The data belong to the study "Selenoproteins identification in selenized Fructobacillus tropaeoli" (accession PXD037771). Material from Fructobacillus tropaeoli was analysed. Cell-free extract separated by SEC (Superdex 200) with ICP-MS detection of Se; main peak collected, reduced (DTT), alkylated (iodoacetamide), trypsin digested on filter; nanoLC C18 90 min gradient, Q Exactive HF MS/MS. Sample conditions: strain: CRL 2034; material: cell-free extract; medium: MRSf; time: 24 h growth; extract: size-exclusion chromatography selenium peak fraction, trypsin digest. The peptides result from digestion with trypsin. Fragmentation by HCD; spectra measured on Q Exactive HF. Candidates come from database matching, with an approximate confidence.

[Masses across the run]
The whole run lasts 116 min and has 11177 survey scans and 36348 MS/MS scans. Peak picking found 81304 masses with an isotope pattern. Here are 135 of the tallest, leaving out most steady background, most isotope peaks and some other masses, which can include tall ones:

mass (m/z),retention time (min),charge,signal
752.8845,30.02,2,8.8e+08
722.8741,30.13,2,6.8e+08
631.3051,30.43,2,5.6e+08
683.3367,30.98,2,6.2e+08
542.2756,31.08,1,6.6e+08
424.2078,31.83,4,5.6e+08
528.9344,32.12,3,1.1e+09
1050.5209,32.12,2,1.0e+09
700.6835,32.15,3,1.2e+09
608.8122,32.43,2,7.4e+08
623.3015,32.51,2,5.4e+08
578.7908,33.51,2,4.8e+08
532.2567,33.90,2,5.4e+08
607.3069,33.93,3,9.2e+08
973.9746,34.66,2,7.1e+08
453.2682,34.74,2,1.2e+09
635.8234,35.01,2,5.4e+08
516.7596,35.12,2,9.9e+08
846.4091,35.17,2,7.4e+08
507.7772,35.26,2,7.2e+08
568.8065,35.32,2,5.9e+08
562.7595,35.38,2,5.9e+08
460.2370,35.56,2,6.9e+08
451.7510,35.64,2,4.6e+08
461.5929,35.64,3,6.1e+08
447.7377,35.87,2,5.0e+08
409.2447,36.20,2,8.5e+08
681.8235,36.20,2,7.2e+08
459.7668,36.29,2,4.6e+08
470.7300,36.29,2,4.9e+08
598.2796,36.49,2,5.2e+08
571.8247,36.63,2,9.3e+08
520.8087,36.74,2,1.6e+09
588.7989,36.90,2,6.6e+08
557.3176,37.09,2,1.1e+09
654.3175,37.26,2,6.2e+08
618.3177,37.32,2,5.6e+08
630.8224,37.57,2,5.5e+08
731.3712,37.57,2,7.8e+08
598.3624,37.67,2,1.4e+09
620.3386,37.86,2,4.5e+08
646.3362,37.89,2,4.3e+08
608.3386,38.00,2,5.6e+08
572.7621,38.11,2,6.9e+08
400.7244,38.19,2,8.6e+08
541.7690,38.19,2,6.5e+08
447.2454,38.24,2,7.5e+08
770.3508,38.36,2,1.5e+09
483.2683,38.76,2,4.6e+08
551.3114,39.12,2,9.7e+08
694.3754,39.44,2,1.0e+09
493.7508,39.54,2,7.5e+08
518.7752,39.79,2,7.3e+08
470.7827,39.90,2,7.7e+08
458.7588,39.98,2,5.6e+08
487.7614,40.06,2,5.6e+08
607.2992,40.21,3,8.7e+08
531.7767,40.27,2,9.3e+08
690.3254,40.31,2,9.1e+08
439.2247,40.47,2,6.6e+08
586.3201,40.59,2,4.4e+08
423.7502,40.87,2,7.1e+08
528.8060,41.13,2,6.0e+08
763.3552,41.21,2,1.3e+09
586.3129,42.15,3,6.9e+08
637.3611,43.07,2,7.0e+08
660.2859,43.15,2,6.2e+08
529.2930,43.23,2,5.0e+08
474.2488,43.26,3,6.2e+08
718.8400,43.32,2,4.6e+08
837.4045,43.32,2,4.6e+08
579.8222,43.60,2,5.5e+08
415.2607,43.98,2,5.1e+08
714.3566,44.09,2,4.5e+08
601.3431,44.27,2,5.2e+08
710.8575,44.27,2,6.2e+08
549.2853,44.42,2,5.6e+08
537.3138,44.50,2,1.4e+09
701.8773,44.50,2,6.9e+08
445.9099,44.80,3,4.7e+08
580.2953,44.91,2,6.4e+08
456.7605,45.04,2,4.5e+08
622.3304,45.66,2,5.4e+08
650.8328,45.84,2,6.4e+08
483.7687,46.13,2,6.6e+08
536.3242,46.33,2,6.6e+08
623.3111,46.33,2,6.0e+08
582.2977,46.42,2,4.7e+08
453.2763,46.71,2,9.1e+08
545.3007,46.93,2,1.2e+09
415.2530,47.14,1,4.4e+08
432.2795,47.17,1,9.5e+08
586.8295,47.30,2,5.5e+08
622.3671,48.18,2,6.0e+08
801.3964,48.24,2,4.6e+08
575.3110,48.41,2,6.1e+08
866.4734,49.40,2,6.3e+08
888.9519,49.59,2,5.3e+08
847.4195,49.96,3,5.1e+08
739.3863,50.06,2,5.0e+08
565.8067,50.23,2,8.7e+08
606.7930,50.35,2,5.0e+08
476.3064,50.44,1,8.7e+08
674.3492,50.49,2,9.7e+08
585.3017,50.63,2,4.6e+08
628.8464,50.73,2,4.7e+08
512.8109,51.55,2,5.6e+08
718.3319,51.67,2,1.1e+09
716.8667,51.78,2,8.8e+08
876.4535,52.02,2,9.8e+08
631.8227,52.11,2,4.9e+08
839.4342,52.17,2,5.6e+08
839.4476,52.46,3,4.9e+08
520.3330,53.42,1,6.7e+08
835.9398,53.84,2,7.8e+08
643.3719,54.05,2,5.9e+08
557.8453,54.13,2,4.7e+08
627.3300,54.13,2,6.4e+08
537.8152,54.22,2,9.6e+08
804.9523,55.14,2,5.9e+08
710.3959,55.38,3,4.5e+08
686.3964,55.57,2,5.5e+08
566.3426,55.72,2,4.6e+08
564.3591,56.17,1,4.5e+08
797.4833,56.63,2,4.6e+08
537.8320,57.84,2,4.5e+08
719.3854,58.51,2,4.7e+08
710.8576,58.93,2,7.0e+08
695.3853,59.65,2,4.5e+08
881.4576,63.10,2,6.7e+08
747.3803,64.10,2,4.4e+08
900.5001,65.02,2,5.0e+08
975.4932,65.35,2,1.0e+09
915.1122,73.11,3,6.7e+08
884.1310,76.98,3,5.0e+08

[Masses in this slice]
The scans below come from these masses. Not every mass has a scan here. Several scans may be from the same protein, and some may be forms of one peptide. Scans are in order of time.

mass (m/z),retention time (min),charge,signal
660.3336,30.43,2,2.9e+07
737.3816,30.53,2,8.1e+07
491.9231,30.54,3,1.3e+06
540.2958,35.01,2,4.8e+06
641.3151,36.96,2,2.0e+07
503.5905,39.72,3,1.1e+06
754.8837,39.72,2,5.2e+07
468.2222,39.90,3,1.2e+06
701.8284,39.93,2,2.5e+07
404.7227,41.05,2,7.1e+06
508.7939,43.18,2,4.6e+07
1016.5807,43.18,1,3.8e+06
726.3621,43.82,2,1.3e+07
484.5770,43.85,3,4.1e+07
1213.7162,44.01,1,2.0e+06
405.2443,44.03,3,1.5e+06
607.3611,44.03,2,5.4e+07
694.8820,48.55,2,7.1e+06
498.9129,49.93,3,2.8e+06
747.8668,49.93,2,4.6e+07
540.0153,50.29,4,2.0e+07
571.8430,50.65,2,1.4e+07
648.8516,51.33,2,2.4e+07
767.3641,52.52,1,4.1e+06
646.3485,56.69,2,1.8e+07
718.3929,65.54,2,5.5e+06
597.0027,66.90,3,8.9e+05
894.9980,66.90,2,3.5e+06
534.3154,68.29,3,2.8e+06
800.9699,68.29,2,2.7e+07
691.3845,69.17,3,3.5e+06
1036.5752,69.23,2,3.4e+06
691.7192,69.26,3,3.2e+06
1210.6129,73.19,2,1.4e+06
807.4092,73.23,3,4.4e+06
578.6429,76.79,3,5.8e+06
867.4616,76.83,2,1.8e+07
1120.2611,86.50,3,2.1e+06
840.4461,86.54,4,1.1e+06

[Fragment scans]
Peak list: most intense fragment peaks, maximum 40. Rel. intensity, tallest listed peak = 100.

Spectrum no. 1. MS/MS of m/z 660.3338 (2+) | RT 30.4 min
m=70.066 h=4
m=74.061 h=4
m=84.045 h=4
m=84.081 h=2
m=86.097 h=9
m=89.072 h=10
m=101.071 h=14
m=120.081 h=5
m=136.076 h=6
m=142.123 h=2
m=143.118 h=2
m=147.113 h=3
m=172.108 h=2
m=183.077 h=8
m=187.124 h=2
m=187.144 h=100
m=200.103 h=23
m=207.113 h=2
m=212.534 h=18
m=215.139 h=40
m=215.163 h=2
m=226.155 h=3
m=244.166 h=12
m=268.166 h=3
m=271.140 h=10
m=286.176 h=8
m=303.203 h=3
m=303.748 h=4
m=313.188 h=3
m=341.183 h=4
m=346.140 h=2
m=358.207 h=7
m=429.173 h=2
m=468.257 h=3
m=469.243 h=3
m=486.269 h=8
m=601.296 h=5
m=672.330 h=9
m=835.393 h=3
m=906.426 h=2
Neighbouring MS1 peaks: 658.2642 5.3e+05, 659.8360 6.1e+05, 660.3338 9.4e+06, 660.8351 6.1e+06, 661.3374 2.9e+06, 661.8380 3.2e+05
Leading candidate: TIAQAYADQNPK
Probability correct: 0.99
Source protein: Amino acid ABC transporter periplasmic protein (FTRO_0021730, A0A3F3H202)
Assigned peaks: immonium P at 70.07, a1 at 74.06, immonium Q-NH3 at 84.05, immonium K-NH3 at 84.08, immonium L/I at 86.10, immonium Q at 101.07, immonium Y at 136.08, y1 at 147.11, int(AQ-CO) at 172.11, a2 at 187.14, int(AQ) at 200.10, b2 at 215.14, y2-H2O at 226.16, y2 at 244.17, b3-H2O at 268.17, int(AQA) at 271.14, b3 at 286.18, int(IAQ) at 313.19, y3-NH3 at 341.18, y3 at 358.21, int(ADQN) at 429.17, y4-H2O at 468.26, y4-NH3 at 469.24, y4 at 486.27, y5 at 601.30, y6 at 672.33, y7 at 835.39, y8 at 906.43

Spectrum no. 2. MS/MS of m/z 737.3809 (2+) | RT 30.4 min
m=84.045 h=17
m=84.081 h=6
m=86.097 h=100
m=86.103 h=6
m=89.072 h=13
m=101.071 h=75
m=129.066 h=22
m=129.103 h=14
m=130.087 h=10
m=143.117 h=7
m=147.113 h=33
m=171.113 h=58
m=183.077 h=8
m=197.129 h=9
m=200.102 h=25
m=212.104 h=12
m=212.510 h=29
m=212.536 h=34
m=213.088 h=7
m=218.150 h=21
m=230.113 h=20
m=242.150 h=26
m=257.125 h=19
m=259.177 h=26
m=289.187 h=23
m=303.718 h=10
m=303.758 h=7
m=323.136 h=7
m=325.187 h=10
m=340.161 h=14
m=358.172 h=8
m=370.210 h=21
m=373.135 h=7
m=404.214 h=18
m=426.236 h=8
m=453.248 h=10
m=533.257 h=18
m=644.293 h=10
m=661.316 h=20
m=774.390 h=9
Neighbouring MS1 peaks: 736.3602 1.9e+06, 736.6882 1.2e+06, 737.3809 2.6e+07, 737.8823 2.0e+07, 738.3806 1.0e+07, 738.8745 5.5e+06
Leading candidate: IGAQTQTIQEDAAK
Probability correct: 0.99
Source protein: Amino acid ABC transporter periplasmic protein (FTRO_0021730, A0A3F3H202)
Assigned peaks: immonium E-H2O at 84.05, immonium K-NH3 at 84.08, immonium L/I at 86.10, immonium Q at 101.07, int(GA) at 129.07, y1-H2O at 129.10, y1-NH3 at 130.09, a2 at 143.12, y1 at 147.11, b2 at 171.11, int(AQ) at 200.10, int(QT-H2O) at 212.10, y2 at 218.15, int(QT) at 230.11, b3 at 242.15, int(GAQ) at 257.13, y3 at 289.19, int(QTQ-H2O) at 340.16, int(QTQ) at 358.17, b4 at 370.21, int(QED) at 373.14, y4 at 404.21, b5-H2O at 453.25, y5 at 533.26, y6-NH3 at 644.29, y6 at 661.32

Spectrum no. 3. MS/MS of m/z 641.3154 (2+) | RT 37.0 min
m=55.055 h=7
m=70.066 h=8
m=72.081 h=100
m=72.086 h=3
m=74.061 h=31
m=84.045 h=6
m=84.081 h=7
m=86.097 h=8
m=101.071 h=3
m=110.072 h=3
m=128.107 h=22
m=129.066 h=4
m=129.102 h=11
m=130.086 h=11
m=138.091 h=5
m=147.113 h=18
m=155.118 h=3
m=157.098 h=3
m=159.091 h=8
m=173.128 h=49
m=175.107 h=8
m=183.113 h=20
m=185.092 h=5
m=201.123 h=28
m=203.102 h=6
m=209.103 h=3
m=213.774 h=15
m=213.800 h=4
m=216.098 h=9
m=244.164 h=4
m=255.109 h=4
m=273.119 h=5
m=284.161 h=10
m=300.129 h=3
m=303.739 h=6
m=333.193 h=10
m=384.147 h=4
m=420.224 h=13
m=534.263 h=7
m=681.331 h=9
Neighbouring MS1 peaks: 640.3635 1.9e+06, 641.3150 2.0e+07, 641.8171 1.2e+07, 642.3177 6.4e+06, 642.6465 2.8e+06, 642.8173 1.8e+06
Leading candidate: VTTNGQFNSWK
Probability correct: 0.99
Source protein: Amino acid ABC transporter periplasmic protein (FTRO_0021730, A0A3F3H202)
Assigned peaks: immonium V at 72.08, immonium T at 74.06, immonium Q-NH3 at 84.05, immonium K-NH3 at 84.08, immonium Q at 101.07, y1-H2O at 129.10, y1-NH3 at 130.09, y1 at 147.11, immonium W at 159.09, a2 at 173.13, int(TT-CO) at 175.11, b2-H2O at 183.11, int(TT-H2O) at 185.09, b2 at 201.12, int(TT) at 203.10, int(TN) at 216.10, int(TNG-H2O) at 255.11, int(TNG) at 273.12, b3-H2O at 284.16, int(NGQ) at 300.13, y2 at 333.19, y3 at 420.22, y4 at 534.26, y5 at 681.33

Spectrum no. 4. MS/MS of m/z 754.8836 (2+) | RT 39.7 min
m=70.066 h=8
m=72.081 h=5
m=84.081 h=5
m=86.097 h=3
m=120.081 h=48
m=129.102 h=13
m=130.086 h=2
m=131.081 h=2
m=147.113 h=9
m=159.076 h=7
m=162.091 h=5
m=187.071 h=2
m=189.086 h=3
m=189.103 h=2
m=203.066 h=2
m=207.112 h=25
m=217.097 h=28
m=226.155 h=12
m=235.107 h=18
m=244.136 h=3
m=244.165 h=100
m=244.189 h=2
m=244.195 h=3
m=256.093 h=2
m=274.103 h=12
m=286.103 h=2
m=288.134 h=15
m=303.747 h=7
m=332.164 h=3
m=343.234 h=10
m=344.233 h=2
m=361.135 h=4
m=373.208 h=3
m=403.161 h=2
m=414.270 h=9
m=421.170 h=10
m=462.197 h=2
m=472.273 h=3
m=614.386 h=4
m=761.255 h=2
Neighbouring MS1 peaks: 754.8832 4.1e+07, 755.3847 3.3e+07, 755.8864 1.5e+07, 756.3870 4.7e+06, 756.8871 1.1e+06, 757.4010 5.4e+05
Leading candidate: FSADSTGQTSIAVPK
Probability correct: 0.99
Source protein: Amino acid ABC transporter periplasmic protein (FTRO_0021730, A0A3F3H202)
Assigned peaks: immonium P at 70.07, immonium V at 72.08, immonium K-NH3 at 84.08, immonium L/I at 86.10, immonium F at 120.08, y1-H2O at 129.10, y1-NH3 at 130.09, int(SA-CO) at 131.08, y1 at 147.11, int(SA) at 159.08, int(AD) at 187.07, int(ST) at 189.09, int(DS) at 203.07, a2 at 207.11, b2-H2O at 217.10, y2-H2O at 226.16, b2 at 235.11, y2 at 244.17, int(SAD-H2O) at 256.09, int(SAD) at 274.10, b3-H2O at 288.13, y3 at 343.23, int(SADS) at 361.14, int(TSIA) at 373.21, b4-H2O at 403.16, y4 at 414.27, b4 at 421.17, y6 at 614.39

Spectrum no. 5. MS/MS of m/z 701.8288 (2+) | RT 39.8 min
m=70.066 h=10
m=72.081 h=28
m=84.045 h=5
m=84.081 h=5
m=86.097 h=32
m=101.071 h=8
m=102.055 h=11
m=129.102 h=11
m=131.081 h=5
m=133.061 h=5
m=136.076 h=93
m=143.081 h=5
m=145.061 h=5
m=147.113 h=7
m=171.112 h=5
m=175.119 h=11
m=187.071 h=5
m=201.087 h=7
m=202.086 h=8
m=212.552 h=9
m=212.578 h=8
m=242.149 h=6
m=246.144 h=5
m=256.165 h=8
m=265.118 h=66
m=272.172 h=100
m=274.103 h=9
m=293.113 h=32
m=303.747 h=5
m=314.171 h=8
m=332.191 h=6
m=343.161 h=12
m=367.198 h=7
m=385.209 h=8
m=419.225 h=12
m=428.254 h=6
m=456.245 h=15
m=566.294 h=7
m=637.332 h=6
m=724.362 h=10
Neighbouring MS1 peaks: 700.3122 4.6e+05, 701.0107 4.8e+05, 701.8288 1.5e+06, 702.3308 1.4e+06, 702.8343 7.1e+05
Leading candidate: YESGELSAFSGQK
Probability correct: 0.99
Source protein: Amino acid ABC transporter periplasmic protein (FTRO_0021730, A0A3F3H202)
Assigned peaks: immonium E-H2O at 84.05, immonium K-NH3 at 84.08, immonium L/I at 86.10, immonium Q at 101.07, immonium E at 102.06, y1-H2O at 129.10, immonium Y at 136.08, int(SG) at 145.06, y1 at 147.11, int(GE) at 187.07, a2 at 265.12, int(ESG) at 274.10, b2 at 293.11, y3 at 332.19, y4 at 419.23, y5 at 566.29, y6 at 637.33, y7 at 724.36

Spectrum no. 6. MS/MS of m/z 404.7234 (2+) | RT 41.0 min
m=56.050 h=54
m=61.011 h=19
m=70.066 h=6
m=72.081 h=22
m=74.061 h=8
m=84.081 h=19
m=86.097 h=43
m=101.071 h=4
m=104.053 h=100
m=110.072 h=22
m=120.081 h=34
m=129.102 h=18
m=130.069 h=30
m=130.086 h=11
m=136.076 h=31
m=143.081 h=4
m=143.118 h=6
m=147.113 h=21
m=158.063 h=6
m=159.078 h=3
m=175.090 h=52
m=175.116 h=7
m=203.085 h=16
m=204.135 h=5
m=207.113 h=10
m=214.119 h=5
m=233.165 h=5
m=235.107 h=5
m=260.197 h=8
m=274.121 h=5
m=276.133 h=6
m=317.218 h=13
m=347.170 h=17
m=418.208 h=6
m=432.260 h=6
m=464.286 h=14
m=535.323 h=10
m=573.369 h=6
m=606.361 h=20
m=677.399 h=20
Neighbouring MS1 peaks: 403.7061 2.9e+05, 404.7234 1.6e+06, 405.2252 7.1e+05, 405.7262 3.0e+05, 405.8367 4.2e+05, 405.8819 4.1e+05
Leading candidate: MAAAFGIK
Probability correct: 0.99
Source protein: Permease component (FTRO_0070260, A0A3F3H0T6)
Assigned peaks: immonium K-NH3 at 84.08, immonium L/I at 86.10, immonium M at 104.05, immonium F at 120.08, y1-H2O at 129.10, y1-NH3 at 130.09, int(AA) at 143.08, y1 at 147.11, a2 at 175.09, b2 at 203.09, int(AAA) at 214.12, y2 at 260.20, b3 at 274.12, int(AFG) at 276.13, y3 at 317.22, int(AAFG) at 347.17, y4 at 464.29, y5 at 535.32, y6 at 606.36, y7 at 677.40

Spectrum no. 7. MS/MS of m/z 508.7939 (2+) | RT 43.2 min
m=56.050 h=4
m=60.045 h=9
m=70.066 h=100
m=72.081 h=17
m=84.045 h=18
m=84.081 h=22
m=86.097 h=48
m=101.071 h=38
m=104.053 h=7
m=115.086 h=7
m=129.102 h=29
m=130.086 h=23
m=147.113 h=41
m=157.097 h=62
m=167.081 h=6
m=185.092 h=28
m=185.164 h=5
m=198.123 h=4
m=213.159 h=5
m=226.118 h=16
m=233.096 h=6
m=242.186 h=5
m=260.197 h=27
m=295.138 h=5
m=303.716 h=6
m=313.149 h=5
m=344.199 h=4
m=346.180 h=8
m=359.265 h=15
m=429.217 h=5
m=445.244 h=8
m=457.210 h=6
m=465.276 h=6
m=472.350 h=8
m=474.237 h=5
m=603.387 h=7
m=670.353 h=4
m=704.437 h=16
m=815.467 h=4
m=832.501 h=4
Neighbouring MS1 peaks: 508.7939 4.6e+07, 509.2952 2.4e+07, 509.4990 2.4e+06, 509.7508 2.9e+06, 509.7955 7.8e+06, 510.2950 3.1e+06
Leading candidate: SPQTMIVLK
Probability correct: 0.99
Source protein: Amino acid ABC transporter periplasmic protein (FTRO_0021730, A0A3F3H202)
Assigned peaks: a1 at 60.05, immonium P at 70.07, immonium V at 72.08, immonium Q-NH3 at 84.05, immonium K-NH3 at 84.08, immonium L/I at 86.10, immonium Q at 101.07, immonium M at 104.05, y1-H2O at 129.10, y1-NH3 at 130.09, y1 at 147.11, a2 at 157.10, b2-H2O at 167.08, b2 at 185.09, int(IV-CO) at 185.16, int(PQ-CO) at 198.12, int(IV) at 213.16, int(PQ) at 226.12, int(TM) at 233.10, y2-H2O at 242.19, y2 at 260.20, b3-H2O at 295.14, b3 at 313.15, int(MIV) at 344.20, int(TMI) at 346.18, y3 at 359.27, y8++ at 465.28, y4 at 472.35, int(QTMI) at 474.24, y5 at 603.39, y6 at 704.44, y7-NH3 at 815.47, y7 at 832.50

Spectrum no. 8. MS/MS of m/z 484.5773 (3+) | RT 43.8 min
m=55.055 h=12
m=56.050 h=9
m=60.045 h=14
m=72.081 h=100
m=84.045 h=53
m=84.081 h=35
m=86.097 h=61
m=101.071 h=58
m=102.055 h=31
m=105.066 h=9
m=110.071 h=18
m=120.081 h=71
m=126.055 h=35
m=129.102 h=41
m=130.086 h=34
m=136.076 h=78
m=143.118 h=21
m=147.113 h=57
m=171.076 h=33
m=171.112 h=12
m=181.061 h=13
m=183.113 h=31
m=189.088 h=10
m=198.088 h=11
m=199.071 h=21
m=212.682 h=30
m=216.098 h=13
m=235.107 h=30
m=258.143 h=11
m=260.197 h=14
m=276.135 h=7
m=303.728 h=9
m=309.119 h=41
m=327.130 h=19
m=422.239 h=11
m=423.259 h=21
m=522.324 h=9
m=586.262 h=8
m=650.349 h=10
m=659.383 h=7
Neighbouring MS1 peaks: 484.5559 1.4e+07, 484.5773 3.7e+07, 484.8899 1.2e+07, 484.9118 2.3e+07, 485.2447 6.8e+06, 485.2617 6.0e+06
Leading candidate: ESQVDFSHVYLK
Probability correct: 0.90
Source protein: Amino acid ABC transporter periplasmic protein (FTRO_0021730, A0A3F3H202)
Assigned peaks: immonium S at 60.05, immonium V at 72.08, immonium E-H2O at 84.05, immonium K-NH3 at 84.08, immonium L/I at 86.10, immonium Q at 101.07, a1 at 102.06, immonium H at 110.07, immonium F at 120.08, y1-H2O at 129.10, y1-NH3 at 130.09, immonium Y at 136.08, y1 at 147.11, a2 at 189.09, int(SQ-H2O) at 198.09, b2-H2O at 199.07, int(SQ) at 216.10, int(FS) at 235.11, y2 at 260.20, b3-H2O at 327.13, y3 at 423.26, y4 at 522.32, y5 at 659.38

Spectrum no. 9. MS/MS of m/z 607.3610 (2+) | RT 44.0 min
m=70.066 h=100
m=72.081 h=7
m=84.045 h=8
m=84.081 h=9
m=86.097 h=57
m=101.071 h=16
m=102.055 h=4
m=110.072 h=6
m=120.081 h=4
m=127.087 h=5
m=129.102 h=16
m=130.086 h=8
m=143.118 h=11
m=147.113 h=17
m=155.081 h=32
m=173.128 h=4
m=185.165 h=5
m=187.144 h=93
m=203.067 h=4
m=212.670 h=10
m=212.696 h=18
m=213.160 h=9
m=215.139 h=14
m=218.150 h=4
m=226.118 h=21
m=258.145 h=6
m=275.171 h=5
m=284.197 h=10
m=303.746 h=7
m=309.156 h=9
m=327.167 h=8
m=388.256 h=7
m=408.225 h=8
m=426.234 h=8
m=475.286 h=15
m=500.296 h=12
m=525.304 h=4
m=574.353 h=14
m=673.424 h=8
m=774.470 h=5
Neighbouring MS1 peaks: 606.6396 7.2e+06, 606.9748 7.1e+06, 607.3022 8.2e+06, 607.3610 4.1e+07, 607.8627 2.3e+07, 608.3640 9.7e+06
Leading candidate: TIPGATVVSLQK
Probability correct: 0.99
Source protein: Amino acid ABC transporter periplasmic protein (FTRO_0021730, A0A3F3H202)
Assigned peaks: immonium P at 70.07, immonium V at 72.08, immonium Q-NH3 at 84.05, immonium K-NH3 at 84.08, immonium L/I at 86.10, immonium Q at 101.07, int(PG-CO) at 127.09, y1-H2O at 129.10, y1-NH3 at 130.09, y1 at 147.11, int(PG) at 155.08, a2 at 187.14, b2 at 215.14, int(PGA) at 226.12, y2-NH3 at 258.15, y2 at 275.17, a3 at 284.20, int(PGAT) at 327.17, y3 at 388.26, int(PGATV) at 426.23, y4 at 475.29, y10++ at 500.30, int(PGATVV) at 525.30, y5 at 574.35, y6 at 673.42, y7 at 774.47

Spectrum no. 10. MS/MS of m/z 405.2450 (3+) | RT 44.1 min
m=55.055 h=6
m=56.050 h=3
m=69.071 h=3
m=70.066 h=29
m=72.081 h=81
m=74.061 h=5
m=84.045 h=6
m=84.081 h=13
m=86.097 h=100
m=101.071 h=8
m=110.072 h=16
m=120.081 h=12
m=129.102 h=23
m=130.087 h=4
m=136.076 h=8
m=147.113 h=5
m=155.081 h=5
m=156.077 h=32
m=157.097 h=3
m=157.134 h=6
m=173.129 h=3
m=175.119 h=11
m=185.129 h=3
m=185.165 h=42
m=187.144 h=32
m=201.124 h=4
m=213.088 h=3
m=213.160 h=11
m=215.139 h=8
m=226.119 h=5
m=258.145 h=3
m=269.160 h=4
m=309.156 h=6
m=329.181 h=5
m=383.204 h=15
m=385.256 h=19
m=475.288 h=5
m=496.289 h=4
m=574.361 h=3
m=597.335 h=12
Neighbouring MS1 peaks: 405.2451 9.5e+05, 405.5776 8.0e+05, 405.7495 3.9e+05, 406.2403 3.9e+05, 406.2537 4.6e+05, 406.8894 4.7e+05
The same neutral mass as scan 9, in a different charge state and at about the same time. Recurring here: scan 9's b2, y1, y4 and y5.
Leading candidate: TIPGATVVSLQK
Probability correct: 0.90
Source protein: Amino acid ABC transporter periplasmic protein (FTRO_0021730, A0A3F3H202)
Assigned peaks: immonium P at 70.07, immonium V at 72.08, y1++ at 74.06, immonium Q-NH3 at 84.05, immonium K-NH3 at 84.08, immonium L/I at 86.10, immonium Q at 101.07, y1-H2O at 129.10, y1-NH3 at 130.09, y1 at 147.11, int(PG) at 155.08, int(TV-CO) at 173.13, a2 at 187.14, int(TV) at 201.12, b2 at 215.14, int(PGA) at 226.12, y2-NH3 at 258.15, int(SLQ) at 329.18, y4 at 475.29, y5 at 574.36

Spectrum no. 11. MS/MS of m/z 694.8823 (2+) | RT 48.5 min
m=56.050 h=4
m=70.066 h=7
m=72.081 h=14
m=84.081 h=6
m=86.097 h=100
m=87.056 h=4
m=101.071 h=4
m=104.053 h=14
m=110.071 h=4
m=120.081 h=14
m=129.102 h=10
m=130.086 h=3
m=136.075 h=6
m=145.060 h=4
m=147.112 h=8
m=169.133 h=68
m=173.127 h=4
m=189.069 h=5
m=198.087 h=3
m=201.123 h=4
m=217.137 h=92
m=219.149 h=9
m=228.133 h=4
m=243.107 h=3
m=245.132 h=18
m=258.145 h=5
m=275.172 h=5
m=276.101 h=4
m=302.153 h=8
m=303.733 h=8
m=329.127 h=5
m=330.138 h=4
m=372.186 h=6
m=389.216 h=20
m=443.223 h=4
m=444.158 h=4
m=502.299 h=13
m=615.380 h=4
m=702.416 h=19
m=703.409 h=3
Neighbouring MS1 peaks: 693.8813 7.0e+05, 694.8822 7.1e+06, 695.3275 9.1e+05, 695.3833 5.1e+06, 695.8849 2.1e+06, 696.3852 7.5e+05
Leading candidate: IMGSANISLLNQK
Probability correct: 0.99
Source protein: Permease component (FTRO_0070260, A0A3F3H0T6)
Assigned peaks: immonium K-NH3 at 84.08, immonium L/I at 86.10, immonium N at 87.06, immonium Q at 101.07, immonium M at 104.05, y1-H2O at 129.10, y1-NH3 at 130.09, int(GS) at 145.06, y1 at 147.11, int(IS-CO) at 173.13, int(MG) at 189.07, int(IS) at 201.12, a2 at 217.14, int(NI) at 228.13, int(NQ) at 243.11, b2 at 245.13, y2-NH3 at 258.15, y2 at 275.17, int(MGS) at 276.10, b3 at 302.15, int(GSAN) at 330.14, y3-NH3 at 372.19, y3 at 389.22, y4 at 502.30, y5 at 615.38, y6 at 702.42

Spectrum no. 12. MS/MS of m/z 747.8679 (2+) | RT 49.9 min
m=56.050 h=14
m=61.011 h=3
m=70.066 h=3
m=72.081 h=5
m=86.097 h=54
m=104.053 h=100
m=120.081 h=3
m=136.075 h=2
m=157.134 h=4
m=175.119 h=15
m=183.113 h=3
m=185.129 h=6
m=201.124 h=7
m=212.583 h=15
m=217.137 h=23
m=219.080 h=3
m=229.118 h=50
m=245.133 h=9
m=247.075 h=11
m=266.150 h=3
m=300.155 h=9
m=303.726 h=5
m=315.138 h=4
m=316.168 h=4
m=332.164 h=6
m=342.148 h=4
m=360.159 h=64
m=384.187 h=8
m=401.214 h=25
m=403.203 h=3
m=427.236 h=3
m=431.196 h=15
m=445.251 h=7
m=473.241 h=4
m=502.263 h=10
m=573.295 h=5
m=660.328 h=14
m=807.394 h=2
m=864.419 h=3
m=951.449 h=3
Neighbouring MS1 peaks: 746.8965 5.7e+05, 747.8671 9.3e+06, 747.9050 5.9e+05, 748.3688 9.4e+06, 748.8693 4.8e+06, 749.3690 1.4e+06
Leading candidate: IDMIASGFSATPER
Probability correct: 0.99
Source protein: Amino acid ABC transporter periplasmic protein (FTRO_0021730, A0A3F3H202)
Assigned peaks: immonium P at 70.07, immonium L/I at 86.10, immonium M at 104.05, immonium F at 120.08, int(IA-CO) at 157.13, y1 at 175.12, int(IA) at 185.13, a2 at 201.12, int(MI-CO) at 217.14, int(DM-CO) at 219.08, b2 at 229.12, int(MI) at 245.13, int(DM) at 247.08, int(MIA) at 316.17, a3 at 332.16, b3-H2O at 342.15, b3 at 360.16, y3-NH3 at 384.19, y3 at 401.21, int(MIAS) at 403.20, int(DMIA) at 431.20, b4 at 473.24, y4 at 502.26, y5 at 573.30, y6 at 660.33, y7 at 807.39, y8 at 864.42, y9 at 951.45

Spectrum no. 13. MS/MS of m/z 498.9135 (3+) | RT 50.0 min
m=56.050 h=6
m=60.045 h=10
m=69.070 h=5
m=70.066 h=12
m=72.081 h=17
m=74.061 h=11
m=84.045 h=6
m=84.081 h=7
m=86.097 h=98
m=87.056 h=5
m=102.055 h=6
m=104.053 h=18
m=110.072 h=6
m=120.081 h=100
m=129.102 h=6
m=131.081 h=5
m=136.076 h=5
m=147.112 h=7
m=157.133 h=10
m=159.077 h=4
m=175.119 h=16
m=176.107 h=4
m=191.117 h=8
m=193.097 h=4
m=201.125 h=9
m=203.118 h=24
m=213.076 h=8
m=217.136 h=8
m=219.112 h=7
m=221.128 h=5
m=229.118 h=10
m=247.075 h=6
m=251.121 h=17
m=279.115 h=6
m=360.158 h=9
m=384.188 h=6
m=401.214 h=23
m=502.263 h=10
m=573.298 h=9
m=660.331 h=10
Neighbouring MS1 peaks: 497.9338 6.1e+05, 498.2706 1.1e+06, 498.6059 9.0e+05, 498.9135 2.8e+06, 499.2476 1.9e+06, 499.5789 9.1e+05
The same neutral mass as scan 12, at another charge and at about the same time. Shared peaks include that scan's b2, b3, y1, y3, y4, y5 and y6.
Leading candidate: IDMIASGFSATPER
Probability correct: 0.99
Source protein: Amino acid ABC transporter periplasmic protein (FTRO_0021730, A0A3F3H202)
Assigned peaks: immonium S at 60.05, immonium P at 70.07, immonium T at 74.06, immonium E-H2O at 84.05, immonium L/I at 86.10, immonium E at 102.06, immonium M at 104.05, immonium F at 120.08, int(AS-CO) at 131.08, int(AS) at 159.08, y1 at 175.12, a2 at 201.13, b2 at 229.12, int(DM) at 247.08, b3 at 360.16, y3-NH3 at 384.19, y3 at 401.21, y4 at 502.26, y5 at 573.30, y6 at 660.33

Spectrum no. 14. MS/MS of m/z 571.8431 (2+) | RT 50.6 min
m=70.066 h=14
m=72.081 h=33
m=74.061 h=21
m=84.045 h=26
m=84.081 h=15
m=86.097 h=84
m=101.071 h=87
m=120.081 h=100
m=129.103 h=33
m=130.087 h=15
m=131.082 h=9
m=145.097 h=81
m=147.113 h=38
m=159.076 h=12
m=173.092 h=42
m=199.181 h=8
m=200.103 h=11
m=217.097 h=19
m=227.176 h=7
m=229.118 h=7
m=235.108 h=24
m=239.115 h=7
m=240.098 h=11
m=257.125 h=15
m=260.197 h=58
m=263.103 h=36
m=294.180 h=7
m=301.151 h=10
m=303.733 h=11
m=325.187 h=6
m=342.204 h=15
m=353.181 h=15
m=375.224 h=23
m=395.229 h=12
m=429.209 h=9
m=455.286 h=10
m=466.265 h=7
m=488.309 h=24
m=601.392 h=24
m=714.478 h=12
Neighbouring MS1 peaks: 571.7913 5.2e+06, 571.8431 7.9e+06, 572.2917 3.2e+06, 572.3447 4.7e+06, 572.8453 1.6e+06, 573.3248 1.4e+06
Leading candidate: TAQQIILDLK
Probability correct: 0.99
Source protein: Holliday junction branch migration complex subunit RuvA (ruvA, A0A3F3GZY5)
Assigned peaks: a1 at 74.06, immonium Q-NH3 at 84.05, immonium K-NH3 at 84.08, immonium L/I at 86.10, immonium Q at 101.07, y1-H2O at 129.10, y1-NH3 at 130.09, a2 at 145.10, y1 at 147.11, b2 at 173.09, int(II-CO) at 199.18, int(AQ) at 200.10, int(II) at 227.18, int(LD) at 229.12, int(QQ) at 257.13, y2 at 260.20, b3 at 301.15, int(ILD) at 342.20, y3 at 375.22, b4 at 429.21, int(IILD) at 455.29, y4 at 488.31, y5 at 601.39, y6 at 714.48

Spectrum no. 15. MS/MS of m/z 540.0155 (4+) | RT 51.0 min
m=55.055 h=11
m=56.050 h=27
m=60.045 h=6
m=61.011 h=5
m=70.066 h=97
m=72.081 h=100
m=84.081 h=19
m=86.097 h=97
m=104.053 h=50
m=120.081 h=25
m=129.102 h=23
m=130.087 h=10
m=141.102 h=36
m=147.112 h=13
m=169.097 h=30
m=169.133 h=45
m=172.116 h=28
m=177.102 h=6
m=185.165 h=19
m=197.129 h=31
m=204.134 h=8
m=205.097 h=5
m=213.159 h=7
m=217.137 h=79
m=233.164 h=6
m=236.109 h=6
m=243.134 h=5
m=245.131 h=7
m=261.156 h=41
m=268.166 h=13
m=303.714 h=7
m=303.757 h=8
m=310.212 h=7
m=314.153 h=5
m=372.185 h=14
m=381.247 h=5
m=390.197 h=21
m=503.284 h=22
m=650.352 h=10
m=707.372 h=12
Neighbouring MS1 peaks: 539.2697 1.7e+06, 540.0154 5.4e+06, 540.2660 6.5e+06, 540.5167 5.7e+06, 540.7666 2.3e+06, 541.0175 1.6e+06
Leading candidate: unidentified

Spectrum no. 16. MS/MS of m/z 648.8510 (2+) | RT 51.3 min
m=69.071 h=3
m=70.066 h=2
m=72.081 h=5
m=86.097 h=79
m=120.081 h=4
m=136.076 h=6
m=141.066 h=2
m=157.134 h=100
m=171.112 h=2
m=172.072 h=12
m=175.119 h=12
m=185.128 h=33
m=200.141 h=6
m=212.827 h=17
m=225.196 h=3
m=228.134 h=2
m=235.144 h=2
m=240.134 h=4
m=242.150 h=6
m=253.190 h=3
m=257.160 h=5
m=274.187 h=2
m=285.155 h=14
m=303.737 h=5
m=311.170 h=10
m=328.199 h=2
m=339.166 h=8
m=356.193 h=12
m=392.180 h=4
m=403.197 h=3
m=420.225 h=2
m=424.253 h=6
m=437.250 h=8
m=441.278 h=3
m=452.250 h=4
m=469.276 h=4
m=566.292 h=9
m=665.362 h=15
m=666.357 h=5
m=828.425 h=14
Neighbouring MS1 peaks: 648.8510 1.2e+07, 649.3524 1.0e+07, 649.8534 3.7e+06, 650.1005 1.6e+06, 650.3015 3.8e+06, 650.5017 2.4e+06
Leading candidate: AIGNIYVEYVR
Probability correct: 0.99
Source protein: Amino acid ABC transporter periplasmic protein (FTRO_0021730, A0A3F3H202)
Assigned peaks: immonium V at 72.08, immonium L/I at 86.10, immonium Y at 136.08, a2 at 157.13, int(IG) at 171.11, int(GN) at 172.07, y1 at 175.12, b2 at 185.13, int(NI-CO) at 200.14, int(NI) at 228.13, b3 at 242.15, y2-NH3 at 257.16, y2 at 274.19, int(IGN) at 285.16, a4 at 328.20, b4-NH3 at 339.17, b4 at 356.19, int(YVE) at 392.18, y3-NH3 at 420.23, y3 at 437.25, a5 at 441.28, b5-NH3 at 452.25, b5 at 469.28, y4 at 566.29, y5 at 665.36, y6 at 828.43

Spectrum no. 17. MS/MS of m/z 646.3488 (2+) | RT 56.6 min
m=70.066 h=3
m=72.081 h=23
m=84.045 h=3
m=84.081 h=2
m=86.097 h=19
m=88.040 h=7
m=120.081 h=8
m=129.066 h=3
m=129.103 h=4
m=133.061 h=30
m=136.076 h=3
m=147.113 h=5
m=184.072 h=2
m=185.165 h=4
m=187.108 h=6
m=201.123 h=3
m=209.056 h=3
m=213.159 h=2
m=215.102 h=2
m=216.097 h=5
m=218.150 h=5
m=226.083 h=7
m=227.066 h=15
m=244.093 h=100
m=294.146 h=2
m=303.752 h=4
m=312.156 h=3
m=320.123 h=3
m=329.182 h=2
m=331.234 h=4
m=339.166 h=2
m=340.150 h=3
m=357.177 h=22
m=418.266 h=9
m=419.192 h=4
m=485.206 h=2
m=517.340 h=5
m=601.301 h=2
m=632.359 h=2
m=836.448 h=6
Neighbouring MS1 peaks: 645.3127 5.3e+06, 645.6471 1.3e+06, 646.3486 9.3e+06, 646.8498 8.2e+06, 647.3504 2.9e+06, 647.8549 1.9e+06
Leading candidate: DQIVGFDVSLAK
Probability correct: 0.99
Source protein: Amino acid ABC transporter periplasmic protein (FTRO_0021730, A0A3F3H202)
Assigned peaks: immonium V at 72.08, immonium Q-NH3 at 84.05, immonium K-NH3 at 84.08, immonium L/I at 86.10, a1 at 88.04, immonium F at 120.08, y1-H2O at 129.10, y1 at 147.11, int(IV-CO) at 185.17, int(VS) at 187.11, y2-NH3 at 201.12, int(IV) at 213.16, int(DV) at 215.10, a2 at 216.10, y2 at 218.15, b2-H2O at 226.08, b2-NH3 at 227.07, b2 at 244.09, int(GFD) at 320.12, a3 at 329.18, y3 at 331.23, b3-H2O at 339.17, b3-NH3 at 340.15, b3 at 357.18, y4 at 418.27, int(VGFD) at 419.19, y6 at 632.36, y8 at 836.45

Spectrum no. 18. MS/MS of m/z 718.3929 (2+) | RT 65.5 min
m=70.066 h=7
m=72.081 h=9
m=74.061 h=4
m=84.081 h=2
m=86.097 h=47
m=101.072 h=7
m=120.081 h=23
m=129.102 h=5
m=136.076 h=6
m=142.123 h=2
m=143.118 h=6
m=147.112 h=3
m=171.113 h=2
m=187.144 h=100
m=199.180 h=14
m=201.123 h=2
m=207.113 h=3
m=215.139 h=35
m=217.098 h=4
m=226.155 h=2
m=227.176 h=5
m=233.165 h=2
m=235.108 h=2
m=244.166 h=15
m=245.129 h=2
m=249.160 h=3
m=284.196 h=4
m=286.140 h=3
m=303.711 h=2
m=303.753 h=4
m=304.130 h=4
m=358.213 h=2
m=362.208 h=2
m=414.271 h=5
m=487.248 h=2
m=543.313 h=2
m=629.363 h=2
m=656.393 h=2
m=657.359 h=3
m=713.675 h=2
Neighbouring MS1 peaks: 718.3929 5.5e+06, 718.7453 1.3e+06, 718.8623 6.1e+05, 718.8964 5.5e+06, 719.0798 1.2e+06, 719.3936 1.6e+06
Leading candidate: TIFSSPFLEGLPK
Probability correct: 0.99
Source protein: Permease component (FTRO_0070260, A0A3F3H0T6)
Assigned peaks: immonium P at 70.07, a1 at 74.06, immonium K-NH3 at 84.08, immonium L/I at 86.10, immonium F at 120.08, y1-H2O at 129.10, int(GL-CO) at 143.12, y1 at 147.11, int(GL) at 171.11, a2 at 187.14, int(FS-CO) at 207.11, b2 at 215.14, int(FS-H2O) at 217.10, y2-H2O at 226.16, int(FS) at 235.11, y2 at 244.17, int(PF) at 245.13, int(PFL) at 358.21, b3 at 362.21, y4 at 414.27, y5 at 543.31, y6 at 656.39, int(PFLEGL) at 657.36

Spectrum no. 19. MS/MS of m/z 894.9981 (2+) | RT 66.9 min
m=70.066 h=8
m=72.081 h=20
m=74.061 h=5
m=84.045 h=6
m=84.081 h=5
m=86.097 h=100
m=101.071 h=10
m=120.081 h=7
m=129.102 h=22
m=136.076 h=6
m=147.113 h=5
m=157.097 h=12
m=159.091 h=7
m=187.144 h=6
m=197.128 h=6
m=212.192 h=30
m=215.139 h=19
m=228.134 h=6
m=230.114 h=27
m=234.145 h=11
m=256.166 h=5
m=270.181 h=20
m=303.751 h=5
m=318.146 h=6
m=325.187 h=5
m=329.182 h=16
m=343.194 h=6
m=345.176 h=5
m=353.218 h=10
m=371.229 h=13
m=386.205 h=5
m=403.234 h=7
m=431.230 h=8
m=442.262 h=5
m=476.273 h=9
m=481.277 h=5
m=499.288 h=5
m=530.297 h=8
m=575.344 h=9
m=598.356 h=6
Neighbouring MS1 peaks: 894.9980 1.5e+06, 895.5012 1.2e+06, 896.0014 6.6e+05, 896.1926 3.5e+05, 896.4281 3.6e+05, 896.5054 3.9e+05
Leading candidate: GVITQVWPGYIVLESK
Probability correct: 0.99
Source protein: Holliday junction branch migration complex subunit RuvA (ruvA, A0A3F3GZY5)
Assigned peaks: immonium P at 70.07, immonium V at 72.08, immonium T at 74.06, immonium E-H2O at 84.05, immonium K-NH3 at 84.08, immonium L/I at 86.10, immonium Q at 101.07, a2 at 129.10, immonium Y at 136.08, y1 at 147.11, b2 at 157.10, immonium W at 159.09, int(IT-CO) at 187.14, int(IT-H2O) at 197.13, int(IT) at 215.14, int(QV) at 228.13, int(TQ) at 230.11, y2 at 234.15, b3 at 270.18, int(PGY) at 318.15, int(TQV) at 329.18, y3-H2O at 345.18, b4-H2O at 353.22, b4 at 371.23, int(PGYI) at 431.23, y4 at 476.27, b5-H2O at 481.28, b5 at 499.29, int(PGYIV) at 530.30, y5 at 575.34, b6 at 598.36

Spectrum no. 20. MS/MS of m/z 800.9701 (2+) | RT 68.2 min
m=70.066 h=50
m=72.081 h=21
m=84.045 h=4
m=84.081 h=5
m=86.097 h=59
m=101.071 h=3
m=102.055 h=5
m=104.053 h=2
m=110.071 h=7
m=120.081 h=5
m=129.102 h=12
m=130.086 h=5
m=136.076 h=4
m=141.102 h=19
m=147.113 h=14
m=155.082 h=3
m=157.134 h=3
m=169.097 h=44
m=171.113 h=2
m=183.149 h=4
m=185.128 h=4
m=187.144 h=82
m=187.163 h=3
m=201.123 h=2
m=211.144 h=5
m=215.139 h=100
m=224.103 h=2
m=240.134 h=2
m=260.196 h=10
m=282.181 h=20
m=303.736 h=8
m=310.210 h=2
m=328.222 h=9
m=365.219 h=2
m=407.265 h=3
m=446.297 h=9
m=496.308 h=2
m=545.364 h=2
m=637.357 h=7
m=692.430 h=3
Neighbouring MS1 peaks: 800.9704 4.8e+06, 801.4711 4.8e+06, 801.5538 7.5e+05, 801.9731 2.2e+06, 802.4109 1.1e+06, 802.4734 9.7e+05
Leading candidate: TILPALGNEFVSVIK
Probability correct: 0.99
Source protein: Amino acid ABC transporter periplasmic protein (FTRO_0021730, A0A3F3H202)
Assigned peaks: immonium P at 70.07, immonium V at 72.08, immonium E-H2O at 84.05, immonium K-NH3 at 84.08, immonium L/I at 86.10, immonium E at 102.06, immonium F at 120.08, y1-H2O at 129.10, y1-NH3 at 130.09, int(PA-CO) at 141.10, y1 at 147.11, int(AL-CO) at 157.13, int(PA) at 169.10, int(LG) at 171.11, int(LP-CO) at 183.15, int(AL) at 185.13, a2 at 187.14, int(LP) at 211.14, b2 at 215.14, y2 at 260.20, int(LPA) at 282.18, b3-H2O at 310.21, b3 at 328.22, b4-H2O at 407.27, y4 at 446.30, b5 at 496.31, y5 at 545.36, y12++ at 637.36, y6 at 692.43

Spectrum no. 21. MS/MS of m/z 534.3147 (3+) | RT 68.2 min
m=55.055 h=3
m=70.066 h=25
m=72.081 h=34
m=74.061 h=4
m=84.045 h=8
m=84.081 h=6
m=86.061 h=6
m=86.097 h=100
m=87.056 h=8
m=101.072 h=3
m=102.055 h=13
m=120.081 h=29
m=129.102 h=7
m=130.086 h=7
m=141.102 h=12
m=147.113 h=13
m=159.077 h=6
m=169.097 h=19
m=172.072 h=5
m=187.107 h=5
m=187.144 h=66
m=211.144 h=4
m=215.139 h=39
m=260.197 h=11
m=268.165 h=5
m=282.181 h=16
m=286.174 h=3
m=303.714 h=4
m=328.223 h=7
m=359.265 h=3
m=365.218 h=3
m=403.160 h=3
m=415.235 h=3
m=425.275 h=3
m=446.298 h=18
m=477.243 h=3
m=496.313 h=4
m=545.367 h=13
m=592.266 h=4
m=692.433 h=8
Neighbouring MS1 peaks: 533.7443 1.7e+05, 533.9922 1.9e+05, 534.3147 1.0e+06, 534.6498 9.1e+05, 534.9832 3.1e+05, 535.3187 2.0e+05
Same neutral mass as scan 20, at another charge and at about the same time. Shared peaks include scan 20's b2, b3, b5, y1, y2, y4, y5 and y6.
Leading candidate: TILPALGNEFVSVIK
Probability correct: 0.99
Source protein: Amino acid ABC transporter periplasmic protein (FTRO_0021730, A0A3F3H202)
Assigned peaks: immonium P at 70.07, immonium V at 72.08, y1++ at 74.06, immonium E-H2O at 84.05, immonium K-NH3 at 84.08, immonium L/I at 86.10, immonium N at 87.06, immonium E at 102.06, immonium F at 120.08, y1-H2O at 129.10, y1-NH3 at 130.09, int(PA-CO) at 141.10, y1 at 147.11, int(PA) at 169.10, int(GN) at 172.07, int(VS) at 187.11, a2 at 187.14, int(LP) at 211.14, b2 at 215.14, y2 at 260.20, int(VSV-H2O) at 268.17, int(LPA) at 282.18, int(VSV) at 286.17, b3 at 328.22, y3 at 359.27, b4 at 425.28, y4 at 446.30, b5 at 496.31, y5 at 545.37, y6 at 692.43

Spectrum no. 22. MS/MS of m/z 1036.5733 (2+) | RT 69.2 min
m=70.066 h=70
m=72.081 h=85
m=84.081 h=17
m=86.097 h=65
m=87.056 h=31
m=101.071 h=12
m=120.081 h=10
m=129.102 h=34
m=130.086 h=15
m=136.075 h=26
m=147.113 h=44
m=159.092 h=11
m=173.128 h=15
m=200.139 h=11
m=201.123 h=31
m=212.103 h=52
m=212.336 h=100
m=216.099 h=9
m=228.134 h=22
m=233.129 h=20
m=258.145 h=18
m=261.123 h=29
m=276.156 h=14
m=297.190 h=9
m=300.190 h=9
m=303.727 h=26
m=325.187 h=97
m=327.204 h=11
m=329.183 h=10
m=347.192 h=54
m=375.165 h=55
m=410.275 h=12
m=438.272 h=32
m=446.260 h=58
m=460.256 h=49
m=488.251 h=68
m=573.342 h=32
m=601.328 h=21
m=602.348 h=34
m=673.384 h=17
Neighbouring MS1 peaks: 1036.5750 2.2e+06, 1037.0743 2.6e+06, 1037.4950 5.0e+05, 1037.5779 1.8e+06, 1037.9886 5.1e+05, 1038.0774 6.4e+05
Leading candidate: YPNLISQLSQGVVAGVVAEK
Probability correct: 0.99
Source protein: Amino acid ABC transporter periplasmic protein (FTRO_0021730, A0A3F3H202)
Assigned peaks: immonium P at 70.07, immonium V at 72.08, immonium K-NH3 at 84.08, immonium L/I at 86.10, immonium N at 87.06, immonium Q at 101.07, y1-H2O at 129.10, y1-NH3 at 130.09, immonium Y at 136.08, y1 at 147.11, int(IS-CO) at 173.13, int(NL-CO) at 200.14, int(IS) at 201.12, int(PN) at 212.10, int(SQ) at 216.10, int(NL) at 228.13, a2 at 233.13, y2-H2O at 258.15, b2 at 261.12, y2 at 276.16, int(PNL) at 325.19, int(GVVA) at 327.20, y3-H2O at 329.18, y3 at 347.19, b3 at 375.17, int(PNLI) at 438.27, y4 at 446.26, a4 at 460.26, b4 at 488.25, a5 at 573.34, b5 at 601.33, y6 at 602.35, y7 at 673.38

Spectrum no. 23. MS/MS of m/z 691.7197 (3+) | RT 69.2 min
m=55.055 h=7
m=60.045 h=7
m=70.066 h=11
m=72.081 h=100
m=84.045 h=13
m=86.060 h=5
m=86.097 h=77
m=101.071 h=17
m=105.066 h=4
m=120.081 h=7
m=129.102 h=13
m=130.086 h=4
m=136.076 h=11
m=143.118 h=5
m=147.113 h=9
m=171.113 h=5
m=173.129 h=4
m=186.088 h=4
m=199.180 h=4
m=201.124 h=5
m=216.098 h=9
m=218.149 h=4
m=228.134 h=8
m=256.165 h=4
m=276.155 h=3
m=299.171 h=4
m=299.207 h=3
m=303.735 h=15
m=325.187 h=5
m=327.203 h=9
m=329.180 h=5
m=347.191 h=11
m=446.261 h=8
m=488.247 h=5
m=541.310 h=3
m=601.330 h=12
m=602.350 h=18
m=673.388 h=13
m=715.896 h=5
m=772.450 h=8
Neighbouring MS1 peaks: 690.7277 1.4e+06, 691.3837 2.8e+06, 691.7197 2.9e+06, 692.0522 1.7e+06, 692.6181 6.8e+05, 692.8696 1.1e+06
Leading candidate: YPNLISQLSQGVVAGVVAEK isolated at M+1
Probability correct: 0.90
Source protein: Amino acid ABC transporter periplasmic protein (FTRO_0021730, A0A3F3H202)
Assigned peaks: immonium S at 60.05, immonium P at 70.07, immonium V at 72.08, immonium E-H2O at 84.05, immonium L/I at 86.10, immonium Q at 101.07, y1-H2O at 129.10, y1-NH3 at 130.09, immonium Y at 136.08, int(VA-CO) at 143.12, y1 at 147.11, int(VA) at 171.11, int(IS-CO) at 173.13, int(QG) at 186.09, int(IS) at 201.12, int(SQ) at 216.10, int(NL) at 228.13, int(GVV) at 256.17, y2 at 276.16, int(PNL) at 325.19, int(GVVA) at 327.20, y3-H2O at 329.18, y3 at 347.19, y4 at 446.26, b4 at 488.25, b5 at 601.33, y6 at 602.35, y7 at 673.39, y8 at 772.45

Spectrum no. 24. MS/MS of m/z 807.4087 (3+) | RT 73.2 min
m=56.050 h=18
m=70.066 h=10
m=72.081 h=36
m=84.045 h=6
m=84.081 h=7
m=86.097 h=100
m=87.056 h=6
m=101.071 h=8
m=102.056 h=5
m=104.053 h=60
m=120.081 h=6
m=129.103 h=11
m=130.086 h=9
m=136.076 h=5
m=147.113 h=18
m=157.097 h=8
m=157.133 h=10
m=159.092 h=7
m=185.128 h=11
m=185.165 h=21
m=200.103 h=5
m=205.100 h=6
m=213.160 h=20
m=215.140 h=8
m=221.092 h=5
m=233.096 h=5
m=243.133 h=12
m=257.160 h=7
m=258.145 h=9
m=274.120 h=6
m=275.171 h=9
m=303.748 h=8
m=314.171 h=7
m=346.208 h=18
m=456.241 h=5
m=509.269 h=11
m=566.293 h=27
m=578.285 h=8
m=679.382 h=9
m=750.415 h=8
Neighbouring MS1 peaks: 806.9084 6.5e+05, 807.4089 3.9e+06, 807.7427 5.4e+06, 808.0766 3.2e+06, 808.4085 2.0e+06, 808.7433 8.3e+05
Leading candidate: LVAGDSQNLADAMAALEALGYAQK
Probability correct: 0.90
Source protein: Holliday junction branch migration complex subunit RuvA (ruvA, A0A3F3GZY5)
Assigned peaks: immonium V at 72.08, immonium E-H2O at 84.05, immonium K-NH3 at 84.08, immonium L/I at 86.10, immonium N at 87.06, immonium Q at 101.07, immonium E at 102.06, immonium M at 104.05, y1-H2O at 129.10, y1-NH3 at 130.09, immonium Y at 136.08, y1 at 147.11, int(LA-CO) at 157.13, int(LA) at 185.13, a2 at 185.17, int(AQ) at 200.10, b2 at 213.16, int(LE-CO) at 215.14, int(GY) at 221.09, int(LE) at 243.13, y2-H2O at 257.16, y2-NH3 at 258.15, int(AMA) at 274.12, y2 at 275.17, int(ALE) at 314.17, y3 at 346.21, b5 at 456.24, y4 at 509.27, y5 at 566.29, y6 at 679.38, y7 at 750.42

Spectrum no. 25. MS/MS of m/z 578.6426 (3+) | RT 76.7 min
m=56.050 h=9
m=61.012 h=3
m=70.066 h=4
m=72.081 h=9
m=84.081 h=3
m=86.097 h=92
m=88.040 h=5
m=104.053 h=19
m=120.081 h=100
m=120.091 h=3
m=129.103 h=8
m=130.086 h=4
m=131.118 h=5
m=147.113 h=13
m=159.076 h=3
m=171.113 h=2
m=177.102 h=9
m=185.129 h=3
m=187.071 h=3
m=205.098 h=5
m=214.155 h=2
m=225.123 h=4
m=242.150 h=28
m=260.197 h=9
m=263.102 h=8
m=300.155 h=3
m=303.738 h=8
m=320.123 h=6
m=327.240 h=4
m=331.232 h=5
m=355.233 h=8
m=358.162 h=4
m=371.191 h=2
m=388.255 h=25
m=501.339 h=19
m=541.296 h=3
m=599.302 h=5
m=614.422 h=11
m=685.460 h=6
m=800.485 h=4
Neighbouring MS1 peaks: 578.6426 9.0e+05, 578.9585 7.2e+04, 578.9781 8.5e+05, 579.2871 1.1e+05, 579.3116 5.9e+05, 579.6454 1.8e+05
Leading candidate: IQIEDMGFDALLGALK
Probability correct: 0.99
Source protein: Amino acid ABC transporter periplasmic protein (FTRO_0021730, A0A3F3H202)
Assigned peaks: immonium K-NH3 at 84.08, immonium L/I at 86.10, immonium D at 88.04, immonium M at 104.05, immonium F at 120.08, y1-H2O at 129.10, y1-NH3 at 130.09, y1 at 147.11, int(DA-CO) at 159.08, int(LG) at 171.11, int(GF-CO) at 177.10, int(AL) at 185.13, int(DA) at 187.07, int(GF) at 205.10, a2 at 214.16, b2-NH3 at 225.12, b2 at 242.15, y2 at 260.20, int(FD) at 263.10, int(DAL) at 300.16, int(GFD) at 320.12, a3 at 327.24, y3 at 331.23, b3 at 355.23, int(IED) at 358.16, int(QIE) at 371.19, y4 at 388.26, y5 at 501.34, b5 at 599.30, y6 at 614.42, y7 at 685.46, y8 at 800.49

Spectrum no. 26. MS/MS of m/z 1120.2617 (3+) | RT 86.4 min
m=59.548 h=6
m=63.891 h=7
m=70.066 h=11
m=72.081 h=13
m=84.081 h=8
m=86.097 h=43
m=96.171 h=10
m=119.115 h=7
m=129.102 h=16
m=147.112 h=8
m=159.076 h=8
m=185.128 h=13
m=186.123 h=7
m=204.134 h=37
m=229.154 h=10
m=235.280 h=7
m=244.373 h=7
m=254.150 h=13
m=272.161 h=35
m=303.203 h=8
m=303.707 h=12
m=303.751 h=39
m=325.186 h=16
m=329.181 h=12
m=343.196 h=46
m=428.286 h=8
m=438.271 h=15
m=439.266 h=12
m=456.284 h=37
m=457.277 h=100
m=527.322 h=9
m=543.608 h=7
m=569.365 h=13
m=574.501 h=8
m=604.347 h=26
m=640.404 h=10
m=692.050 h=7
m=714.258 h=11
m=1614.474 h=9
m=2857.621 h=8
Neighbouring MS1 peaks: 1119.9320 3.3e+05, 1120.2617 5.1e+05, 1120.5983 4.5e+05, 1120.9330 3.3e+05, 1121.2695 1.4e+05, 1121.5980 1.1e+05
Leading candidate: SALAILAGADPASLVAAIDQDEVGYLTQFPGVGK isolated at M+1
Probability correct: 0.90
Source protein: Holliday junction branch migration complex subunit RuvA (ruvA, A0A3F3GZY5)
Assigned peaks: immonium P at 70.07, immonium V at 72.08, immonium K-NH3 at 84.08, immonium L/I at 86.10, y1-H2O at 129.10, y1 at 147.11, b2 at 159.08, int(AL) at 185.13, y2-H2O at 186.12, y2 at 204.13, b3-H2O at 254.15, b3 at 272.16, y3 at 303.20, b4-H2O at 325.19, b4 at 343.20, a5 at 428.29, b5-H2O at 438.27, b5 at 456.28, y5 at 457.28, b6 at 569.37, y6 at 604.35, b7 at 640.40

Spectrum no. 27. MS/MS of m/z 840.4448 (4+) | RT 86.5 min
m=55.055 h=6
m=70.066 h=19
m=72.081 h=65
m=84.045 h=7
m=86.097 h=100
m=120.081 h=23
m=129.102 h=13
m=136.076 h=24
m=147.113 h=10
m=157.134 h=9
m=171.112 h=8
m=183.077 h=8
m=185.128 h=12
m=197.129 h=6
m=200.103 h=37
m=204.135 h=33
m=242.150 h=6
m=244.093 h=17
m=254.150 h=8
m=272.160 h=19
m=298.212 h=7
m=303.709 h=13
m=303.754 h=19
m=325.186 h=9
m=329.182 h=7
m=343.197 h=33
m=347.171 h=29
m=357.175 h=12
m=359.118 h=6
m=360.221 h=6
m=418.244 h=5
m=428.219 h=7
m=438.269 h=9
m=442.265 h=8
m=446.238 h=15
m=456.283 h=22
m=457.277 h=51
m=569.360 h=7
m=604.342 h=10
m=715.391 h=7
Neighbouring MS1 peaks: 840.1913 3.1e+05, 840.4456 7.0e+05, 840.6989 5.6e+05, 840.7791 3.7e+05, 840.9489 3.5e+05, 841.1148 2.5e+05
Leading candidate: SALAILAGADPASLVAAIDQDEVGYLTQFPGVGK isolated at M+1
Probability correct: 0.85
Source protein: Holliday junction branch migration complex subunit RuvA (ruvA, A0A3F3GZY5)
Assigned peaks: immonium P at 70.07, immonium V at 72.08, immonium E-H2O at 84.05, immonium L/I at 86.10, immonium F at 120.08, y1-H2O at 129.10, immonium Y at 136.08, y1 at 147.11, int(AL-CO) at 157.13, int(VA) at 171.11, int(AL) at 185.13, int(AGA) at 200.10, y2 at 204.14, int(LAG) at 242.15, int(DQ) at 244.09, b3-H2O at 254.15, b3 at 272.16, int(LAI) at 298.21, b4-H2O at 325.19, b4 at 343.20, int(IDQ) at 357.18, int(DQD) at 359.12, y4 at 360.22, b5-H2O at 438.27, b5 at 456.28, y5 at 457.28, b6 at 569.36, y6 at 604.34, y7-NH3 at 715.39

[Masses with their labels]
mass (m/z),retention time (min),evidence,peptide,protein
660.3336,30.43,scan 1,TIAQAYADQNPK,Amino acid ABC transporter periplasmic protein (A0A3F3H202)
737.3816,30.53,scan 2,IGAQTQTIQEDAAK,Amino acid ABC transporter periplasmic protein (A0A3F3H202)
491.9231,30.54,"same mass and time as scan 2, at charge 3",IGAQTQTIQEDAAK,Amino acid ABC transporter periplasmic protein (A0A3F3H202)
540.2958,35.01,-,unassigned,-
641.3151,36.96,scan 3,VTTNGQFNSWK,Amino acid ABC transporter periplasmic protein (A0A3F3H202)
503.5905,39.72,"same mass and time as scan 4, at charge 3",FSADSTGQTSIAVPK,Amino acid ABC transporter periplasmic protein (A0A3F3H202)
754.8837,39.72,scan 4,FSADSTGQTSIAVPK,Amino acid ABC transporter periplasmic protein (A0A3F3H202)
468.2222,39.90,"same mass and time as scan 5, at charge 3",YESGELSAFSGQK,Amino acid ABC transporter periplasmic protein (A0A3F3H202)
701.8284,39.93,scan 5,YESGELSAFSGQK,Amino acid ABC transporter periplasmic protein (A0A3F3H202)
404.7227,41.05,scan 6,MAAAFGIK,Permease component (A0A3F3H0T6)
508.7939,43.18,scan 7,SPQTMIVLK,Amino acid ABC transporter periplasmic protein (A0A3F3H202)
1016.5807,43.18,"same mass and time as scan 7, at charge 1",SPQTMIVLK,Amino acid ABC transporter periplasmic protein (A0A3F3H202)
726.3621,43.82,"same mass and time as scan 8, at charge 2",ESQVDFSHVYLK,Amino acid ABC transporter periplasmic protein (A0A3F3H202)
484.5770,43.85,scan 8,ESQVDFSHVYLK,Amino acid ABC transporter periplasmic protein (A0A3F3H202)
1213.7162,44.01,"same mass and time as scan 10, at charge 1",TIPGATVVSLQK,Amino acid ABC transporter periplasmic protein (A0A3F3H202)
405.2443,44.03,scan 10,TIPGATVVSLQK,Amino acid ABC transporter periplasmic protein (A0A3F3H202)
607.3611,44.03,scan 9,TIPGATVVSLQK,Amino acid ABC transporter periplasmic protein (A0A3F3H202)
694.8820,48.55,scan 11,IMGSANISLLNQK,Permease component (A0A3F3H0T6)
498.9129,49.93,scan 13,IDMIASGFSATPER,Amino acid ABC transporter periplasmic protein (A0A3F3H202)
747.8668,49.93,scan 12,IDMIASGFSATPER,Amino acid ABC transporter periplasmic protein (A0A3F3H202)
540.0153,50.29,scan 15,unassigned,-
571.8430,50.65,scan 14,TAQQIILDLK,ruvA
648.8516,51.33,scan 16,AIGNIYVEYVR,Amino acid ABC transporter periplasmic protein (A0A3F3H202)
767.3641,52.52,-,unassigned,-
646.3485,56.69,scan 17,DQIVGFDVSLAK,Amino acid ABC transporter periplasmic protein (A0A3F3H202)
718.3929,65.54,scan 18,TIFSSPFLEGLPK,Permease component (A0A3F3H0T6)
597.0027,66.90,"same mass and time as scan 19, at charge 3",GVITQVWPGYIVLESK,ruvA
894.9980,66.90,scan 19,GVITQVWPGYIVLESK,ruvA
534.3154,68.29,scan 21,TILPALGNEFVSVIK,Amino acid ABC transporter periplasmic protein (A0A3F3H202)
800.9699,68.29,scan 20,TILPALGNEFVSVIK,Amino acid ABC transporter periplasmic protein (A0A3F3H202)
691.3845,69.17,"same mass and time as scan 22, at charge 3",YPNLISQLSQGVVAGVVAEK,Amino acid ABC transporter periplasmic protein (A0A3F3H202)
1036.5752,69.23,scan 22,YPNLISQLSQGVVAGVVAEK,Amino acid ABC transporter periplasmic protein (A0A3F3H202)
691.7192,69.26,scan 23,YPNLISQLSQGVVAGVVAEK isolated at M+1,Amino acid ABC transporter periplasmic protein (A0A3F3H202)
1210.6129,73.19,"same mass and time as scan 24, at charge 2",LVAGDSQNLADAMAALEALGYAQK,ruvA
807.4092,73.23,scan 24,LVAGDSQNLADAMAALEALGYAQK,ruvA
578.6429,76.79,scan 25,IQIEDMGFDALLGALK,Amino acid ABC transporter periplasmic protein (A0A3F3H202)
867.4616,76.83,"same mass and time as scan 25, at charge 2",IQIEDMGFDALLGALK,Amino acid ABC transporter periplasmic protein (A0A3F3H202)
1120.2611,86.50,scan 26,SALAILAGADPASLVAAIDQDEVGYLTQFPGVGK isolated at M+1,ruvA
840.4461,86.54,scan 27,SALAILAGADPASLVAAIDQDEVGYLTQFPGVGK isolated at M+1,ruvA

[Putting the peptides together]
- Scans 1, 2, 3, 4, 5, 7, 8, 9, 10, 12, 13, 16, 17, 20, 21, 22, 23 and 25: 14 peptides of Amino acid ABC transporter periplasmic protein (FTRO_0021730, A0A3F3H202). These scans cover residues 73-84, 94-109, 113-147, 153-223, 231-245, 261-271, 332-342 and 423-437 of its 495 residues.
- Scans 6, 11 and 18: 3 peptides of Permease component (FTRO_0070260, A0A3F3H0T6). These scans cover residues 103-128 and 168-175 of its 299 residues.
- Scans 14, 19, 24, 26 and 27: 4 peptides of Holliday junction branch migration complex subunit RuvA (ruvA, A0A3F3GZY5). These scans cover residues 7-22, 83-116, 118-127 and 154-177 of its 207 residues.